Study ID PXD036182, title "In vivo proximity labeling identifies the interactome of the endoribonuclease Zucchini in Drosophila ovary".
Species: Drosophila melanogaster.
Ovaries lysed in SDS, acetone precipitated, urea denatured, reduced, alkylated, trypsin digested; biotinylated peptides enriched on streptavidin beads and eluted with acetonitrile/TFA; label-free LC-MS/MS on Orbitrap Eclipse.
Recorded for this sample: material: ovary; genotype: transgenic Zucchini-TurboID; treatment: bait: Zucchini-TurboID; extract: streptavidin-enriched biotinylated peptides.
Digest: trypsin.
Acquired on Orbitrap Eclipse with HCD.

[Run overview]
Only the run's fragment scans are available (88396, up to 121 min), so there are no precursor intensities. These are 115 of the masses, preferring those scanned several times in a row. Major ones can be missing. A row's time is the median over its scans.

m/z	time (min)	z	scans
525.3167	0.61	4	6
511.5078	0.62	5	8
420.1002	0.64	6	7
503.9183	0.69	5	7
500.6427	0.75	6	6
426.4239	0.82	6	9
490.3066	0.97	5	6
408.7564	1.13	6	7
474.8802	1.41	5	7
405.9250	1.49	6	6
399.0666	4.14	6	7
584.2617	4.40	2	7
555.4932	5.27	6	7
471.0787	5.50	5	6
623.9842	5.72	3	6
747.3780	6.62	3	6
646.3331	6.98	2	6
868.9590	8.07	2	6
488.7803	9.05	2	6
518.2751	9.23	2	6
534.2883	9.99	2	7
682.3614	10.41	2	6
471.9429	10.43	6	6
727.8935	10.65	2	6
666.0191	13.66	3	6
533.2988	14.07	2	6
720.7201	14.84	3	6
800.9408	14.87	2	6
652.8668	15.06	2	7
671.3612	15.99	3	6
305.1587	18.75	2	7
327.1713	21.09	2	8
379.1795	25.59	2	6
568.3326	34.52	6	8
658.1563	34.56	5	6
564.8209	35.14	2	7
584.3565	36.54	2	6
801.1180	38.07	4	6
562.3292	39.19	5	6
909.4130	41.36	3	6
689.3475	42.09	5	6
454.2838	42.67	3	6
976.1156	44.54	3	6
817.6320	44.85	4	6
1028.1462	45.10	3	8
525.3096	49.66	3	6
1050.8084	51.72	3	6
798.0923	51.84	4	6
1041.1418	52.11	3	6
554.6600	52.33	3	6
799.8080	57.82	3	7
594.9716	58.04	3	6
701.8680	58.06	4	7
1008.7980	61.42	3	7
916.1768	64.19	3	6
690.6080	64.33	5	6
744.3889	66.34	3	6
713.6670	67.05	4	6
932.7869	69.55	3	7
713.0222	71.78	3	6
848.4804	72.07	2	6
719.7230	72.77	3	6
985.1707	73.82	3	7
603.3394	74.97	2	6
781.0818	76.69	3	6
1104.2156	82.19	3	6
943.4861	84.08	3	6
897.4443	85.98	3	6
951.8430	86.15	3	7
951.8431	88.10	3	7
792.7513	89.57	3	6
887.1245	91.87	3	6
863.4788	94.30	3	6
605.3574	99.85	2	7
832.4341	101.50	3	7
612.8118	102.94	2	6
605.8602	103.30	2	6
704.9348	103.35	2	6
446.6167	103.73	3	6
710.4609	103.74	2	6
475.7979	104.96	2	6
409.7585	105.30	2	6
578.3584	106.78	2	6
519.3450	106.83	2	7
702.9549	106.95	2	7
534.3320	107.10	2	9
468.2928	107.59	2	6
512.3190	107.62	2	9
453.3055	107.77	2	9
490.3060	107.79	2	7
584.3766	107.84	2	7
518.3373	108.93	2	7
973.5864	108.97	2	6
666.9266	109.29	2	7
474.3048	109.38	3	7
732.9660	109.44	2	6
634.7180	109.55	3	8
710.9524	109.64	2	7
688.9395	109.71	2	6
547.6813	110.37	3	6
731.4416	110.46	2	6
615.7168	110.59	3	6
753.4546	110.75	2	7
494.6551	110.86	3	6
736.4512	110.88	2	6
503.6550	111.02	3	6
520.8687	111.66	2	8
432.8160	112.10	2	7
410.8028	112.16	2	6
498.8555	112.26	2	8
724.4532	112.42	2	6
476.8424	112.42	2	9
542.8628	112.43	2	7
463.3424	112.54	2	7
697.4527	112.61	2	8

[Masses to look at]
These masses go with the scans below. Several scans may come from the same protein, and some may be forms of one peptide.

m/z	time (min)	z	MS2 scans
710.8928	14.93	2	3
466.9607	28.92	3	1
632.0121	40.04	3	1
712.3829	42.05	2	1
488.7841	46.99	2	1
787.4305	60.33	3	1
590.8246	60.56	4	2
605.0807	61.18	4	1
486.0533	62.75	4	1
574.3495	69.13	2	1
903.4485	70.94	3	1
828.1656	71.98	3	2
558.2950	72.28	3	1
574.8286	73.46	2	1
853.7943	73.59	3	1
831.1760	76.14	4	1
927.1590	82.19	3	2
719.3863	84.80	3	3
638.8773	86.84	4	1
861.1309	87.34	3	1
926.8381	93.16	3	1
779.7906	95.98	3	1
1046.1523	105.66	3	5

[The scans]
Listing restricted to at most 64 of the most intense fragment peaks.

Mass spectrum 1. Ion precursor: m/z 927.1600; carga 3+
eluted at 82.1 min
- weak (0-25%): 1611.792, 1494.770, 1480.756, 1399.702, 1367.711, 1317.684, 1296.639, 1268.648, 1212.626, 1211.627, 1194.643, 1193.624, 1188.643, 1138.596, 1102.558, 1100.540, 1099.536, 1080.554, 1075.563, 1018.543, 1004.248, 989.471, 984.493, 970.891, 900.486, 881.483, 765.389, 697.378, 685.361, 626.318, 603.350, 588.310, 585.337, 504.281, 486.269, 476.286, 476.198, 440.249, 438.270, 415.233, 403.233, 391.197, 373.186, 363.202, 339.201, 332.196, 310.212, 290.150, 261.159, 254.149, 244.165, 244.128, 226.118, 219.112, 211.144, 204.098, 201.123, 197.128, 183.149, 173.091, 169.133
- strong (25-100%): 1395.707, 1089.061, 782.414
Putative IDs:
  TAAFLVPILNQMYELGHVPPPQSTR 99%
Source protein: ATP-dependent RNA helicase bel (bel, Q9VHP0)
Peak annotations:
169.133  VP-CO internal
173.091  b2
183.149  PI-CO internal
197.128  VP internal
211.144  PI internal
219.112  AF internal
226.118  b3-H2O
244.128  b3
261.159  FL internal
290.150  AAF internal
310.212  LVP internal
332.196  AFL internal
363.202  y3
373.186  b4-H2O
391.197  b4
403.233  AAFL internal
438.270  PILN internal
476.286  a5
486.269  b5-H2O
504.281  b5
585.337  b6-H2O
588.310  y5
603.350  b6
685.361  y6
765.389  y7-NH3
782.414  y7
881.483  y8
1018.543  y9
1075.563  y10
1080.554  y19-NH3++
1089.061  y19++
1138.596  y20++
1188.643  y11
1317.684  y12
1480.756  y13
1611.792  y14

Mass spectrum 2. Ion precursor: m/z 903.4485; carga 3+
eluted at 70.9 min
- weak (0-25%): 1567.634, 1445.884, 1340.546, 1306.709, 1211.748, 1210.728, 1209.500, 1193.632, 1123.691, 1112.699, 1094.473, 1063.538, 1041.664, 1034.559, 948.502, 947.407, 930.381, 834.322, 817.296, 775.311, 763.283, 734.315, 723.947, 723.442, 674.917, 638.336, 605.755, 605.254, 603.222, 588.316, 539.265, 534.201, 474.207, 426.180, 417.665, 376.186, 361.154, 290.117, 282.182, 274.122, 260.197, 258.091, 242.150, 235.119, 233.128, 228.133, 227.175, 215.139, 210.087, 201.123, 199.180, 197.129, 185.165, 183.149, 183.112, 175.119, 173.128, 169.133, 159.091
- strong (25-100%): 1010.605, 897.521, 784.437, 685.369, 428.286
Putative IDs:
  LC[Carbamidomethyl]SNC[Carbamidomethyl]QAIFDMGTSLIIVPC[Carbamidomethyl]PALK 99%
Source protein: IP19142p (CG31928, A9UN46)
Peak annotations:
169.133  VP-CO internal
173.128  SL-CO internal
183.112  SL-H2O internal
197.129  VP internal
199.180  LI-CO internal
201.123  SL internal
227.175  LI internal
258.091  PC[Carbamidomethyl] internal
260.197  y2
274.122  b2
282.182  PAL internal
290.117  MGT internal
361.154  b3
376.186  IFD internal
426.180  PC[Carbamidomethyl]PA internal
428.286  y4
539.265  PC[Carbamidomethyl]PAL internal
588.316  y5
685.369  y6
763.283  b6
784.437  y7
817.296  b7-NH3
834.322  b7
897.521  y8
930.381  b8-NH3
947.407  b8
1010.605  y9
1094.473  b9
1123.691  y10
1209.500  b10
1210.728  y11
1340.546  b11
1567.634  b14-H2O

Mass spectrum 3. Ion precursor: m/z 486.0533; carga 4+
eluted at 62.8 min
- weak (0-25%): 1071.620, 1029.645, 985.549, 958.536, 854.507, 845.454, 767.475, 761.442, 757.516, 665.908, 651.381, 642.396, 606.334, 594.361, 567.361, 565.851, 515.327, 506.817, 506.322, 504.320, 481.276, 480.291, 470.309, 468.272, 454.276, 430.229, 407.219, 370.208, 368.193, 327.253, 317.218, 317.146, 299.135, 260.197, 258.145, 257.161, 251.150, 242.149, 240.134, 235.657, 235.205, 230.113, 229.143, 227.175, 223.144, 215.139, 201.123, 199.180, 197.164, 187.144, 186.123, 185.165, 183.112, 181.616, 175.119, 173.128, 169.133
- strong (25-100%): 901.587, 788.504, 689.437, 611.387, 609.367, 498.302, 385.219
Putative IDs:
  KQQILLSTQLVK[Carbamidomethyl]MILK 90%
Source protein: T-complex protein 1 subunit epsilon (CCT5, Q7KKI0)
Peak annotations:
173.128  LS-CO internal
183.112  LS-H2O internal
187.144  y3++
199.180  IL-CO internal
201.123  LS internal
227.175  IL internal
230.113  TQ internal
240.134  b2-NH3
242.149  QI internal
257.161  b2
260.197  y2
299.135  STQ-H2O internal
317.146  STQ internal
368.193  b3-NH3
370.208  QQI internal
385.219  b3
430.229  LSTQ internal
470.309  a4
480.291  b4-H2O
481.276  b4-NH3
498.302  b4
504.320  y4
506.817  y8-NH3++
515.327  y8++
565.851  y9++
594.361  b5-NH3
609.367  y10++
611.387  b5
665.908  y11++
689.437  y5
788.504  y6
901.587  y7
1029.645  y8

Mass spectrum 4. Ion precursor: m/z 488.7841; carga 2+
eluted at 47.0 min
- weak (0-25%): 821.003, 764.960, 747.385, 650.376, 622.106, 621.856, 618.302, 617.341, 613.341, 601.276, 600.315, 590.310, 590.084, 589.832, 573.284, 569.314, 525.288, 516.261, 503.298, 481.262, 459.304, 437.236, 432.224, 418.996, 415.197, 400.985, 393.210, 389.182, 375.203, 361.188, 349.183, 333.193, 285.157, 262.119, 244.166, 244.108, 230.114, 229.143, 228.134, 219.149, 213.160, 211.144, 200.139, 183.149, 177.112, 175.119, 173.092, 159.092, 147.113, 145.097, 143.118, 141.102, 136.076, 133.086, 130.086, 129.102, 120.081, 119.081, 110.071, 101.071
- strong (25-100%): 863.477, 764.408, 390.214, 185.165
Putative IDs:
  IVFNIGWK 99%
Source protein: IP19142p (CG31928, A9UN46)
Peak annotations:
120.081  F immonium
129.102  y1-H2O
130.086  y1-NH3
147.113  y1
159.092  W immonium
185.165  a2
200.139  NI-CO internal
213.160  b2
228.134  NI internal
244.108  GW internal
262.119  FN internal
285.157  NIG internal
333.193  y2
361.188  VFN internal
375.203  FNI internal
390.214  y3
432.224  FNIG internal
503.298  y4
600.315  y5-NH3
617.341  y5
747.385  y6-NH3
764.408  y6
863.477  y7

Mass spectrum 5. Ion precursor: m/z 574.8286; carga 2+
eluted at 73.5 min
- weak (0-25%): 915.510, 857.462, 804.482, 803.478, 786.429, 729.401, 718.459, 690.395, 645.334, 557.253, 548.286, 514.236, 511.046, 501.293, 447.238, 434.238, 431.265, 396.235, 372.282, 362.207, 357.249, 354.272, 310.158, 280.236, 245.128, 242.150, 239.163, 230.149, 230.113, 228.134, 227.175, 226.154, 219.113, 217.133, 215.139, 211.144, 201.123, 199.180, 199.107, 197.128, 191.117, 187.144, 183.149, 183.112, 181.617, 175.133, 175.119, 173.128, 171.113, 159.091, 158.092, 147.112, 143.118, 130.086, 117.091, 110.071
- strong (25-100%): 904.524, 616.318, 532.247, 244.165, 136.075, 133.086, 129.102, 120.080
Putative IDs:
  FPTLFWLPK 99%
Source protein: Protein disulfide-isomerase (Q9TWZ1)
Peak annotations:
120.080  F immonium
129.102  y1-H2O
130.086  y1-NH3
147.112  y1
159.091  W immonium
217.133  a2
226.154  y2-H2O
244.165  y2
245.128  b2
357.249  y3
362.207  TLF internal
447.238  LFW internal
501.293  y8++
548.286  TLFW internal
645.334  PTLFW internal
690.395  y5
803.478  y6
904.524  y7

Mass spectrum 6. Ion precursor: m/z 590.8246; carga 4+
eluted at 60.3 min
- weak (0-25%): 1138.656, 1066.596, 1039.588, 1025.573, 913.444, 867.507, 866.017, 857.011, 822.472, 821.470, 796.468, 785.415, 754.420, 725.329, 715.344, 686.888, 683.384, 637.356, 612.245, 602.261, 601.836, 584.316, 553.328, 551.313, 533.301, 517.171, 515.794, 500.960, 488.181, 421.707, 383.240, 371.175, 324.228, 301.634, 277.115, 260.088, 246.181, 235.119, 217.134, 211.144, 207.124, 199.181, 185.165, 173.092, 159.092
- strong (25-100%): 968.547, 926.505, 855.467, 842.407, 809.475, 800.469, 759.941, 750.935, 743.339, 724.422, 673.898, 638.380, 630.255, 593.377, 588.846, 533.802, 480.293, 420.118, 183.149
Putative IDs:
  SGDC[Carbamidomethyl]PILVATAVAARGLDIPHVK 99%
Source protein: ATP-dependent RNA helicase bel (bel, Q9VHP0)
Peak annotations:
173.092  AT internal
183.149  PI-CO internal
207.124  PH-CO internal
211.144  PI internal
235.119  PH internal
246.181  y2
260.088  b3
324.228  PIL internal
371.175  C[Carbamidomethyl]PI internal
383.240  y3
420.118  b4
480.293  y4
517.171  b5
553.328  y10++
588.846  y11++
593.377  y5
602.261  a6
612.245  b6-H2O
630.255  b6
638.380  y12++
673.898  y13++
715.344  a7
724.422  y14++
725.329  b7-H2O
743.339  b7
750.935  y15-H2O++
759.941  y15++
800.469  y16-H2O++
809.475  y16++
842.407  b8
857.011  y17-H2O++
866.017  y17++
913.444  b9

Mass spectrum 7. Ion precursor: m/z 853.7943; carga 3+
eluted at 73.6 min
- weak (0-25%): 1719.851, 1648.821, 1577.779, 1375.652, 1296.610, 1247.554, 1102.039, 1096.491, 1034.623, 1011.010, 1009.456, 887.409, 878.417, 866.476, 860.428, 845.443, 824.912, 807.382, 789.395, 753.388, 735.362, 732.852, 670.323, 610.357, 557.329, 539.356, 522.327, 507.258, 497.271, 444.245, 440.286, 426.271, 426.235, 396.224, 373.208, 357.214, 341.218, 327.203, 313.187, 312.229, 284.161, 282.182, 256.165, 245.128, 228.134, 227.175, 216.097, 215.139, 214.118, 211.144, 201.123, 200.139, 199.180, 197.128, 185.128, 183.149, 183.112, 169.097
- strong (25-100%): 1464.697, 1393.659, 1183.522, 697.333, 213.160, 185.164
Putative IDs:
  LVVNLSTLAAIAPISSMAHYC[Carbamidomethyl]TVK 99%
Source protein: Sepiapterin reductase (CG12117, B4F5L3)
Peak annotations:
169.097  AP internal
183.112  LS-H2O internal
183.149  PI-CO internal
185.128  LA internal
185.164  a2
197.128  TL-H2O internal
200.139  NL-CO internal
201.123  LS internal
211.144  PI internal
213.160  b2
214.118  VN internal
215.139  TL internal
228.134  NL internal
245.128  y4-H2O++
256.165  LAA internal
282.182  IAP internal
312.229  b3
313.187  VVN internal
327.203  VNL internal
357.214  TLAA internal
373.208  STLA internal
426.271  b4
507.258  y4
522.327  b5-NH3
539.356  b5
670.323  y5
697.333  y12++
732.852  y13++
789.395  y14++
807.382  y6
824.912  y15++
860.428  y16++
878.417  y7
1009.456  y8
1011.010  y19++
1096.491  y9
1183.522  y10
1296.610  y11
1375.652  y12-H2O
1393.659  y12
1464.697  y13
1577.779  y14
1648.821  y15
1719.851  y16

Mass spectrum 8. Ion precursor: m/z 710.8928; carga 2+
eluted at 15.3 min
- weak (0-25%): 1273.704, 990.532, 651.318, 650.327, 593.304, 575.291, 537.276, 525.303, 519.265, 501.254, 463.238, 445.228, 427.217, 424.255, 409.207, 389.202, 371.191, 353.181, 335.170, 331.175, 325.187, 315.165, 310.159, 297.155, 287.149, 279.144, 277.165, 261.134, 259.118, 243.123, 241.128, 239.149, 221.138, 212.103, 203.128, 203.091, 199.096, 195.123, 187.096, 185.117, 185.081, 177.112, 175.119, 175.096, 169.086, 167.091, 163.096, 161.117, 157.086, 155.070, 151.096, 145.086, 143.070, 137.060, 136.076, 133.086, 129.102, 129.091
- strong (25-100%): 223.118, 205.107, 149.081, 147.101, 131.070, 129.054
Putative IDs: unknown

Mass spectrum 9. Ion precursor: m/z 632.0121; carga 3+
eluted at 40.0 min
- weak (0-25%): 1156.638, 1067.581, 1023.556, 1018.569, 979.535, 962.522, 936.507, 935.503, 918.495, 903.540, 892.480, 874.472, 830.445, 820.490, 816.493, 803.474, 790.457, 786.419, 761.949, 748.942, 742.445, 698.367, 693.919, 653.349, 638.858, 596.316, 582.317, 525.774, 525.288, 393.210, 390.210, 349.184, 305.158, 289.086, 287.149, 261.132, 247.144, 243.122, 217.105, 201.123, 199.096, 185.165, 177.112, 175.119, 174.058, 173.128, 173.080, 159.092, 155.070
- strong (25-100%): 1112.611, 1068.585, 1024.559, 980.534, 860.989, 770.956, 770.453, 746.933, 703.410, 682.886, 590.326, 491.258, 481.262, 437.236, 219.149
Putative IDs:
  [Acetyl]-MDLKQRTYLLVTGASR 99%
Source protein: Sepiapterin reductase (CG12117, B4F5L3)
Peak annotations:
174.058  b1
175.119  y1
289.086  b2
390.210  y4
491.258  y5
590.326  y6
596.316  b9++
682.886  y12++
703.410  y7
746.933  y13++
803.474  y14++
816.493  y8
860.989  y15++
962.522  y9-NH3

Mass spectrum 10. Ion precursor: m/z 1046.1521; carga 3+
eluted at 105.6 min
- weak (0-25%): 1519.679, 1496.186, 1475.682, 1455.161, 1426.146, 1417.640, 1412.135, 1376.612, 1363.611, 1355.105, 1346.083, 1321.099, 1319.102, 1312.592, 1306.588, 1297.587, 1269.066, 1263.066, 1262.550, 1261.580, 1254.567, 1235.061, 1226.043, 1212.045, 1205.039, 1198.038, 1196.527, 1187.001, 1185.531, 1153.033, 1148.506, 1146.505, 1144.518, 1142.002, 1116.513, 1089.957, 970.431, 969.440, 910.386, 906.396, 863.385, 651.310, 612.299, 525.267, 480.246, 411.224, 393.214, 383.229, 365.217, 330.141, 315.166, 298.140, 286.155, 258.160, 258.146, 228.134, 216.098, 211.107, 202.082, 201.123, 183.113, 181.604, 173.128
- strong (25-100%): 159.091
Putative IDs: not identified

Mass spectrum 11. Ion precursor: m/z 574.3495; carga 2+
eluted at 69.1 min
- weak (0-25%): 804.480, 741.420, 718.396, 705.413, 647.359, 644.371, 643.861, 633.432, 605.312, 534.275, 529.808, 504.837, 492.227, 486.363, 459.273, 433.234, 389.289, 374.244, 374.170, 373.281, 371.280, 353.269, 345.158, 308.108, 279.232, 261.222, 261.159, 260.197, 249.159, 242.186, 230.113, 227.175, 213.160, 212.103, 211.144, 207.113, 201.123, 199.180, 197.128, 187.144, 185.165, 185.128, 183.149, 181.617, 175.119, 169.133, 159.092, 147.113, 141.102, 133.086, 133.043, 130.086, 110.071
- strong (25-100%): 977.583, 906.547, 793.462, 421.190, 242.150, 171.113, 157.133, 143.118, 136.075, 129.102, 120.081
Putative IDs:
  GIAIC[Carbamidomethyl]FLILK 99%
Source protein: Ran-binding protein 16 (Ranbp16, Q9GQN0)
Peak annotations:
120.081  F immonium
129.102  y1-H2O
130.086  y1-NH3
133.043  C(cam) immonium
143.118  a2
147.113  y1
157.133  IA-CO internal
171.113  b2
185.128  IA internal
199.180  LI-CO internal
227.175  LI internal
242.150  b3
242.186  y2-H2O
260.197  y2
261.159  FL internal
308.108  C[Carbamidomethyl]F internal
345.158  AIC[Carbamidomethyl] internal
373.281  y3
374.244  FLI internal
421.190  IC[Carbamidomethyl]F internal
486.363  y4
492.227  AIC[Carbamidomethyl]F internal
534.275  IC[Carbamidomethyl]FL internal
633.432  y5
793.462  y6
906.547  y7
977.583  y8

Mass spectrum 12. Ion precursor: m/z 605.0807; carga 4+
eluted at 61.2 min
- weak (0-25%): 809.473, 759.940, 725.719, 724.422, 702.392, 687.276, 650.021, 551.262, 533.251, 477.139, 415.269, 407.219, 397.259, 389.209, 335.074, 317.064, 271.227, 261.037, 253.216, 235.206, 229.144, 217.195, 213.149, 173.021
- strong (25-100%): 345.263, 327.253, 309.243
Putative IDs:
  [Carbamidomethyl]-SGDC[Carbamidomethyl]PILVATAVAARGLDIPHVK 30%
Source protein: ATP-dependent RNA helicase bel (bel, Q9VHP0), if the peptide is right
Peak annotations:
477.139  b4
687.276  b6
724.422  y14++
759.940  y15++
809.473  y16++

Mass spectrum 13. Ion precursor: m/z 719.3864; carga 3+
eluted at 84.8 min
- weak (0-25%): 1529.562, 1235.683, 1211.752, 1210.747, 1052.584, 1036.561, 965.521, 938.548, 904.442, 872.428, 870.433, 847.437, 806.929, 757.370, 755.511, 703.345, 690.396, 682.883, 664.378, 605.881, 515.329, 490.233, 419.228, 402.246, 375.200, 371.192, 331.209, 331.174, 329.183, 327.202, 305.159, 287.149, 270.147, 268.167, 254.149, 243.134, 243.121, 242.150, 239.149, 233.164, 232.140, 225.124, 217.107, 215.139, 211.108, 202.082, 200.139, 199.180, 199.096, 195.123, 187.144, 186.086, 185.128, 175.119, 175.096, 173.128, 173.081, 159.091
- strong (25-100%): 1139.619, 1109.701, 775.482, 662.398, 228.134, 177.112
Putative IDs:
  IQELASDFLSNYIFLAVGR 99%
Source protein: ATP-dependent RNA helicase bel (bel, Q9VHP0)
Peak annotations:
175.119  y1
225.124  b2-NH3
228.134  AVG internal
232.140  y2
242.150  b2
331.209  y3
371.192  b3
402.246  y4
515.329  y5
662.398  y6
757.370  b7
775.482  y7
904.442  b8
938.548  y8
1052.584  y9
1139.619  y10
1235.683  y11-NH3

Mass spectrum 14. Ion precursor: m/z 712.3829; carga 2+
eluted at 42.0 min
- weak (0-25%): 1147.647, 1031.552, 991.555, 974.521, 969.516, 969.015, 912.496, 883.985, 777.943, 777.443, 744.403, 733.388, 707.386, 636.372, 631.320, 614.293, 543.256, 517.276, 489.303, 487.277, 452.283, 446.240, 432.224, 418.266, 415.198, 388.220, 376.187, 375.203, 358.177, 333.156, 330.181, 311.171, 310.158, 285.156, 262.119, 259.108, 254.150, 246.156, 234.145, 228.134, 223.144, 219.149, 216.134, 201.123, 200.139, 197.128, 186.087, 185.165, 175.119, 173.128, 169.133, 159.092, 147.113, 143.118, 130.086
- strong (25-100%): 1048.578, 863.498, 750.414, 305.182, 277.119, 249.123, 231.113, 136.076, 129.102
Putative IDs:
  EFVGQINFAIASK 99%
Source protein: Protein disulfide-isomerase (Q9TWZ1)
Peak annotations:
129.102  y1-H2O
130.086  y1-NH3
147.113  y1
186.087  GQ internal
200.139  IN-CO internal
216.134  y2-H2O
228.134  IN internal
234.145  y2
249.123  a2
259.108  b2-H2O
262.119  NF internal
277.119  b2
285.156  VGQ internal
305.182  y3
333.156  NFA internal
358.177  b3-H2O
375.203  INF internal
376.187  b3
415.198  b4-H2O
418.266  y4
432.224  FVGQ internal
446.240  INFA internal
487.277  y9-H2O++
489.303  y5
543.256  b5-H2O
636.372  y6
733.388  y7-NH3
750.414  y7
863.498  y8
974.521  y9-NH3
991.555  y9
1031.552  y10-NH3
1048.578  y10
1147.647  y11

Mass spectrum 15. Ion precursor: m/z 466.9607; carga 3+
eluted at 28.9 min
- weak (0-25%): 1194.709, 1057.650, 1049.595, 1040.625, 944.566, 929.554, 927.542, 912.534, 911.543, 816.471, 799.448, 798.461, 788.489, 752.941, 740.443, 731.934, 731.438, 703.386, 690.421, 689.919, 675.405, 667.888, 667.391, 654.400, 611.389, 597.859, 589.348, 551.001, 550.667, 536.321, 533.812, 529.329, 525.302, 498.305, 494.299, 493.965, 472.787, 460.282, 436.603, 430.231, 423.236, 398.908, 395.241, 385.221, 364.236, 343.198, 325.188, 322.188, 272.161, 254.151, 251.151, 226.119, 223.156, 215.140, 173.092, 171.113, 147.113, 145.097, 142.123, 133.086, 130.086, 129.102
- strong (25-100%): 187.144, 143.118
Relative to scan 3, this peptide measures about 542.32 Da lighter. Recurring here: that scan's b3, b4 and b5. Moved by the same mass: scan 3's y5 to 147.113 (y1 here).
Putative IDs:
  KQQILLSTQLVK 90%
Source protein: T-complex protein 1 subunit epsilon (CCT5, Q7KKI0)
Peak annotations:
129.102  y1-H2O
130.086  y1-NH3
147.113  y1
385.221  b3
498.305  b4
611.389  b5
675.405  y6
788.489  y7
Probably co-isolated: TLGITALHIKLRATGGNK (4+), giving b2 215.140, b3 272.161, y7 703.386, y8 816.471, y9 944.566, y10 1057.650, y11 1194.709

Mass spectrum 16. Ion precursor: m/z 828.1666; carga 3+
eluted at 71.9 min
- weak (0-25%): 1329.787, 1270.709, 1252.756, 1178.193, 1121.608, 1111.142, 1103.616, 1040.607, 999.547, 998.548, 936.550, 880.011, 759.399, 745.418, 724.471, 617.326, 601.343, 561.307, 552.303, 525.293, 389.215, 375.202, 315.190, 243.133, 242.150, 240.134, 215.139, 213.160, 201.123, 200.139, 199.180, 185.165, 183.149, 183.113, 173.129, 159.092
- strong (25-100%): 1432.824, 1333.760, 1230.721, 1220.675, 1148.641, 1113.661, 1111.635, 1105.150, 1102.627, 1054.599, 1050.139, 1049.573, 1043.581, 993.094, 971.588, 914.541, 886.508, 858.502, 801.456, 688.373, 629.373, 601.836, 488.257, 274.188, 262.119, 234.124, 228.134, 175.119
Compared with scan 3, the neutral mass is about 541.29 Da heavier. Moved by the same mass, divided by the ion's charge: scan 3's y5 to 1230.721 (y10 here), y6 to 1329.787 (y11 here), y10++ to 880.011 (y15++ here), y11++ to 936.550 (y16++ here).
Putative IDs:
  KQQILLSTQLVKMILKIDDVR 99%
Source protein: T-complex protein 1 subunit epsilon (CCT5, Q7KKI0)
Peak annotations:
175.119  y1
240.134  b2-NH3
274.188  y2
389.215  y3
617.326  y5
724.471  b6
745.418  y6
858.502  y7
880.011  y15++
936.550  y16++
971.588  y8
993.094  y17++
1040.607  b9
1102.627  y9
1105.150  b19++
1113.661  y19++
1230.721  y10
1252.756  b11
1329.787  y11
Probably co-isolated: IAKIENLDTLVNLEILSLQANR (3+), giving y4 488.257, y5 601.343, y6 688.373, y7 801.456, y8 914.541, b9 998.548, y9 1043.581, b10 1111.635, y11 1270.709

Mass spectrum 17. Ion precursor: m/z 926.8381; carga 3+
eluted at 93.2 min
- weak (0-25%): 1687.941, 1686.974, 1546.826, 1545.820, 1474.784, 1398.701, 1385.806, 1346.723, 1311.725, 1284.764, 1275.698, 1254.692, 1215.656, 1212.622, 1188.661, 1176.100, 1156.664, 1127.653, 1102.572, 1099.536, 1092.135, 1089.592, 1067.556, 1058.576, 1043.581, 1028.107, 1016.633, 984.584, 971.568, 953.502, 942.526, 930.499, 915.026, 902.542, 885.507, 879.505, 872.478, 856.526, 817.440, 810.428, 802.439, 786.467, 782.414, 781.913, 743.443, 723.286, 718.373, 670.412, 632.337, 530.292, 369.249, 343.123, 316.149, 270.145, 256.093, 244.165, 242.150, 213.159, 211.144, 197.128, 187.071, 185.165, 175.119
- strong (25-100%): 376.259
Putative IDs:
  ADSSYAQLLAASTLTKLIQGLSLQER isolated at M+1 99%
Source protein: Ran-binding protein 16 (Ranbp16, Q9GQN0)
Peak annotations:
175.119  y1
187.071  b2
256.093  b3-H2O
343.123  b4-H2O
369.249  LLAA internal
632.337  y5
723.286  b7
802.439  y7
879.505  y16++
915.026  y17++
930.499  y8
971.568  y18++
1028.107  y19++
1043.581  y9
1092.135  y20++
1127.653  y21++
1156.664  y10
1284.764  y11
1385.806  y12
1686.974  y15

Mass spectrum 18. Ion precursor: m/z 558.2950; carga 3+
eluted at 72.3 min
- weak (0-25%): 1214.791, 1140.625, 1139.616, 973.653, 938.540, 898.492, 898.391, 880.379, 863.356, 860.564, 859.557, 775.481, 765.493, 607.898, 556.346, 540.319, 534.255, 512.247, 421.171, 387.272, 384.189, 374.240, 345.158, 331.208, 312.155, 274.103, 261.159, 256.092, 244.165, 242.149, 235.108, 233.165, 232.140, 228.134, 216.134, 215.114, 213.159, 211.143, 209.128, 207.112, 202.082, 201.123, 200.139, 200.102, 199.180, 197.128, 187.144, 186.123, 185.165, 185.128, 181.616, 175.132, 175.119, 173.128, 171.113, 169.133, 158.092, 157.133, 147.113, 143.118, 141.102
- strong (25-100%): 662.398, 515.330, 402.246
Relative to scan 13, this peptide measures about 483.27 Da lighter. The peaks in common include that scan's y2, y3, y4, y5, y6, y7, y8 and y10. Moved by the same mass: that scan's b7 to 274.103 (b3 here), b8 to 421.171 (b4 here).
Putative IDs:
  ASDFLSNYIFLAVGR 99%
Source protein: ATP-dependent RNA helicase bel (bel, Q9VHP0)
Peak annotations:
143.118  AV-CO internal
157.133  LA-CO internal
158.092  y1-NH3
171.113  AV internal
173.128  LS-CO internal
175.119  y1
185.128  LA internal
201.123  LS internal
202.082  SN internal
215.114  y2-NH3
228.134  AVG internal
232.140  y2
233.165  FL-CO internal
256.092  b3-H2O
261.159  FL internal
274.103  b3
331.208  y3
402.246  y4
421.171  b4
515.330  y5
534.255  b5
662.398  y6
775.481  y7
880.379  b8-H2O
898.391  b8
938.540  y8
1139.616  y10
1140.625  y10 13C

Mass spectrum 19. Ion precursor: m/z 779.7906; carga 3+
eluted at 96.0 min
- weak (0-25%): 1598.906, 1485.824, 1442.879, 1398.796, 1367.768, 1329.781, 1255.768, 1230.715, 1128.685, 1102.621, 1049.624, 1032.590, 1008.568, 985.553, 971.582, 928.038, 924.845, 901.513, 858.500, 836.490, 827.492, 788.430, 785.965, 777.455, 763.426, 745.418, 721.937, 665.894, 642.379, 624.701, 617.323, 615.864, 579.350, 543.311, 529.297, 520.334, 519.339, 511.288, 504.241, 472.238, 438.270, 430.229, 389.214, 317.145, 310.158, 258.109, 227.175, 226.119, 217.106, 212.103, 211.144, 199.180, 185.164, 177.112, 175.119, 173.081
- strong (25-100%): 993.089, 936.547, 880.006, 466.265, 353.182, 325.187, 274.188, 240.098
Relative to scan 16, this peptide measures about 145.13 Da lighter. Shared peaks include that scan's y7, y8, y9, y10, y11, y15++, y16++ and y17++. Shifted by that mass, divided by the ion's charge: that scan's b6 to 579.350 (b5 here), b19++ to 1032.590 (b18++ here).
Putative IDs:
  [Gln->pyro-Glu]-QQILLSTQLVKMILKIDDVR 99%
Source protein: T-complex protein 1 subunit epsilon (CCT5, Q7KKI0)
Peak annotations:
175.119  y1
199.180  IL-CO internal
212.103  a2
227.175  IL internal
240.098  b2
274.188  y2
317.145  STQ internal
325.187  a3
353.182  b3
389.214  y3
430.229  LSTQ internal
438.270  a4
466.265  b4
472.238  KIDD internal
504.241  y4
543.311  y9-NH3++
579.350  b5
615.864  y10++
617.323  y5
721.937  y12++
745.418  y6
777.455  y13-NH3++
785.965  y13++
827.492  y14-H2O++
836.490  y14++
858.500  y7
880.006  y15++
928.038  y16-NH3++
936.547  y16++
971.582  y8
993.089  y17++
1008.568  b9
1032.590  b18++
1049.624  y18++
1102.621  y9
1230.715  y10
1329.781  y11
1442.879  y12

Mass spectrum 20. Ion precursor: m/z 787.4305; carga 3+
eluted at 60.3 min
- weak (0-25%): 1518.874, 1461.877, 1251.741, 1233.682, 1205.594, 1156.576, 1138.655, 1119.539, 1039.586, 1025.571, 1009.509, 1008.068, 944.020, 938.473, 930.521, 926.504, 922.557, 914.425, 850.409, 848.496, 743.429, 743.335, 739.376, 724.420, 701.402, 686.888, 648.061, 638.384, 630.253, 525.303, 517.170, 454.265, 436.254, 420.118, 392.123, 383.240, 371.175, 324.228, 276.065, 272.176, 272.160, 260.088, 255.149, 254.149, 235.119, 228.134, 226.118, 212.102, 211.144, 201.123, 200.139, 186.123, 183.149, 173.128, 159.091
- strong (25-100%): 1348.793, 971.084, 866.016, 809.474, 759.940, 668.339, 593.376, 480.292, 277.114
The same neutral mass as scan 6, at another charge and at about the same time. The peaks in common include that scan's y3, y4, y5, y12++, y14++, y15++, y16++ and y17++.
Putative IDs:
  SGDC[Carbamidomethyl]PILVATAVAARGLDIPHVK 99%
Source protein: ATP-dependent RNA helicase bel (bel, Q9VHP0)
Peak annotations:
183.149  PI-CO internal
211.144  PI internal
235.119  PH internal
254.149  VAT-H2O internal
260.088  b3
272.160  VAT internal
276.065  DC[Carbamidomethyl] internal
324.228  PIL internal
371.175  C[Carbamidomethyl]PI internal
383.240  y3
392.123  a4
420.118  b4
480.292  y4
517.170  b5
593.376  y5
630.253  b6
638.384  y12++
724.420  y14++
743.335  b7
759.940  y15++
809.474  y16++
866.016  y17++
922.557  y18++
971.084  y19++
1518.874  y15
Probably co-isolated: AGTVWVNTYNVFAAQAPFGGYK (3+), giving y6 668.339, y7 739.376, y9 938.473, y10 1009.509, y11 1156.576, b11 1205.594

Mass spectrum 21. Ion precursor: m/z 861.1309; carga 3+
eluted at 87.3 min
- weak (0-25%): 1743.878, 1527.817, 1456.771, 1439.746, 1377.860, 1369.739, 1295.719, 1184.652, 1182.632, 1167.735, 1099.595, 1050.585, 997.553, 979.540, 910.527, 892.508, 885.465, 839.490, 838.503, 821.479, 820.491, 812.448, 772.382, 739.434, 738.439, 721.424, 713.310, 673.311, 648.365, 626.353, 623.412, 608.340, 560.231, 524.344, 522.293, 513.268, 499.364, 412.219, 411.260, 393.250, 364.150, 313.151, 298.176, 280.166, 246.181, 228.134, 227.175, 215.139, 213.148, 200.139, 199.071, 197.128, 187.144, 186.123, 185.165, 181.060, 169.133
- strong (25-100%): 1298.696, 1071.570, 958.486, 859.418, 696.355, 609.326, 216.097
Putative IDs:
  SQPVTLLVDTASANLLVYSSEFVK 99%
Source protein: IP19142p (CG31928, A9UN46)
Peak annotations:
187.144  TL-CO internal
197.128  y3++
199.071  b2-NH3
200.139  NL-CO internal
215.139  TL internal
216.097  b2
227.175  LL internal
228.134  NL internal
246.181  y2
280.166  PVT-H2O internal
298.176  PVT internal
313.151  b3
364.150  SEF internal
393.250  y3
411.260  PVTL internal
412.219  b4
513.268  b5
522.293  y4
524.344  PVTLL internal
608.340  b6-H2O
609.326  y5
623.412  PVTLLV internal
626.353  b6
696.355  y6
721.424  b7-H2O
739.434  b7
820.491  b8-H2O
821.479  b8-NH3
838.503  b8
859.418  y7
958.486  y8
1071.570  y9
1184.652  y10
1298.696  y11
1369.739  y12
1439.746  y13-NH3
1456.771  y13
1527.817  y14
1743.878  y16

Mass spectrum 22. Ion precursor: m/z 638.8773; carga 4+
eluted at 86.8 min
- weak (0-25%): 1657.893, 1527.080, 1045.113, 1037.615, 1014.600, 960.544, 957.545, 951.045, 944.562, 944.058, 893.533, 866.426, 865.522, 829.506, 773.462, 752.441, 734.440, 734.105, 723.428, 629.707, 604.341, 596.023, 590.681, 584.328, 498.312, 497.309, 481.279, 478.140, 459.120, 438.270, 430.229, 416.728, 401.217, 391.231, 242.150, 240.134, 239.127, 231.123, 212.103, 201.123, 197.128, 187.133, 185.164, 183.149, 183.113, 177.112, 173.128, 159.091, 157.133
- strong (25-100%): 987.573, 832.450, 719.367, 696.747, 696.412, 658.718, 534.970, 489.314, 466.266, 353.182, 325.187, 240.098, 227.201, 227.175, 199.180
Compared with scan 19, this peptide measures about 215.13 Da heavier. Recurring here: scan 19's b2, b3 and b4. Shifted by that mass: that scan's y2 to 489.314 (y4 here), y3 to 604.341 (y5 here), y4 to 719.367 (y6 here), y5 to 832.450 (y7 here), y6 to 960.544 (y8 here).
Putative IDs:
  [Gln->pyro-Glu]-QQILLSTQLVKMILKIDDVRSK 99%
Source protein: T-complex protein 1 subunit epsilon (CCT5, Q7KKI0)
Peak annotations:
173.128  LS-CO internal
183.113  LS-H2O internal
199.180  IL-CO internal
201.123  LS internal
212.103  a2
227.175  IL internal
240.098  b2
242.150  QI internal
325.187  a3
353.182  b3
416.728  y7++
430.229  LSTQ internal
438.270  a4
466.266  b4
489.314  y4
596.023  y15+++
604.341  y5
629.707  y16+++
658.718  y17+++
696.412  y18+++
696.747  y18+++ 13C
719.367  y6
723.428  y12++
734.105  y19+++
734.440  y19+++ 13C
829.506  y14++
832.450  y7
893.533  y15++
944.058  y16++
944.562  y16++ 13C
960.544  y8
987.573  y17++

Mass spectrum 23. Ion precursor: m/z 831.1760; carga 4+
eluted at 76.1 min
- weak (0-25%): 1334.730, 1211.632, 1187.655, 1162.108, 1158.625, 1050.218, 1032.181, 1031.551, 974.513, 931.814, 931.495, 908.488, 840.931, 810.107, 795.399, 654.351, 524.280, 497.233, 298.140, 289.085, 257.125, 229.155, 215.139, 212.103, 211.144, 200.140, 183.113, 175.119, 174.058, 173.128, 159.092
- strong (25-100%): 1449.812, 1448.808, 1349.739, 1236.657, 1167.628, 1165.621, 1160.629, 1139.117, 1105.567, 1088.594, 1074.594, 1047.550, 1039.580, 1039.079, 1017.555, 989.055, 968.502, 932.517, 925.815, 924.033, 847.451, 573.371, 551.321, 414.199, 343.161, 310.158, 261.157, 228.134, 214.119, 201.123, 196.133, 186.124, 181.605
Putative IDs:
  [Acetyl]-MDIQQLEVLC[Carbamidomethyl]KQLYEATDIRIRSEAEK 90%
Source protein: Ran-binding protein 16 (Ranbp16, Q9GQN0)
Peak annotations:
174.058  b1
289.085  b2
551.321  y9++
840.931  y14++
931.495  y23+++
1050.218  y26+++
1105.567  y18++
1162.108  y19++
1211.632  y20++

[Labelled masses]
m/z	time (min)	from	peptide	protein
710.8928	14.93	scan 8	unknown	-
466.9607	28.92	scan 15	KQQILLSTQLVK	CCT5
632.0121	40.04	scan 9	[Acetyl]-MDLKQRTYLLVTGASR	Sepiapterin reductase (B4F5L3)
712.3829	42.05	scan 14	EFVGQINFAIASK	Protein disulfide-isomerase (Q9TWZ1)
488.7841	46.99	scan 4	IVFNIGWK	IP19142p (A9UN46)
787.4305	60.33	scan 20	SGDC[Carbamidomethyl]PILVATAVAARGLDIPHVK	bel
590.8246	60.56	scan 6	SGDC[Carbamidomethyl]PILVATAVAARGLDIPHVK	bel
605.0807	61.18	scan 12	[Carbamidomethyl]-SGDC[Carbamidomethyl]PILVATAVAARGLDIPHVK (only a guess)	bel, if the peptide is right
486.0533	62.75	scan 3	KQQILLSTQLVK[Carbamidomethyl]MILK	CCT5
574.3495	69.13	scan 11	GIAIC[Carbamidomethyl]FLILK	Ranbp16
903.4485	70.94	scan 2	LC[Carbamidomethyl]SNC[Carbamidomethyl]QAIFDMGTSLIIVPC[Carbamidomethyl]PALK	IP19142p (A9UN46)
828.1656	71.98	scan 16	KQQILLSTQLVKMILKIDDVR	CCT5
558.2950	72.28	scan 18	ASDFLSNYIFLAVGR	bel
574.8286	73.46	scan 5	FPTLFWLPK	Protein disulfide-isomerase (Q9TWZ1)
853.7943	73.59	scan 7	LVVNLSTLAAIAPISSMAHYC[Carbamidomethyl]TVK	Sepiapterin reductase (B4F5L3)
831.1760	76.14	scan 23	[Acetyl]-MDIQQLEVLC[Carbamidomethyl]KQLYEATDIRIRSEAEK	Ranbp16
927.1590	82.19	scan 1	TAAFLVPILNQMYELGHVPPPQSTR	bel
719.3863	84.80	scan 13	IQELASDFLSNYIFLAVGR	bel
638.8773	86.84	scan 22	[Gln->pyro-Glu]-QQILLSTQLVKMILKIDDVRSK	CCT5
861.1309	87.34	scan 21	SQPVTLLVDTASANLLVYSSEFVK	IP19142p (A9UN46)
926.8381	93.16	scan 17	ADSSYAQLLAASTLTKLIQGLSLQER isolated at M+1	Ranbp16
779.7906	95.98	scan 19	[Gln->pyro-Glu]-QQILLSTQLVKMILKIDDVR	CCT5
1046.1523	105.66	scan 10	unknown	-

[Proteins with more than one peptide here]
- Scans 1, 6, 13, 18 and 20: 4 peptides of ATP-dependent RNA helicase bel (bel, Q9VHP0). These scans cover residues 346-370, 501-519 and 607-629 of its 798 residues. Scan 12 may belong here too.
- Scans 2, 4 and 21: 3 peptides of IP19142p (CG31928, A9UN46). These scans cover residues 103-126, 287-310 and 341-348 of its 418 residues.
- Scans 3, 15, 16, 19 and 22: 5 peptides of T-complex protein 1 subunit epsilon (CCT5, Q7KKI0). These scans cover residues 515-537 of its 542 residues.
- Scans 5 and 14: 2 peptides of Protein disulfide-isomerase (Q9TWZ1). These scans cover residues 283-295 and 437-445 of its 489 residues.
- Scans 7 and 9: 2 peptides of Sepiapterin reductase (CG12117, B4F5L3). These scans cover residues 1-16 and 147-170 of its 261 residues.
- Scans 11, 17 and 23: 3 peptides of Ran-binding protein 16 (Ranbp16, Q9GQN0). These scans cover residues 1-27, 49-74 and 825-834 of its 1098 residues.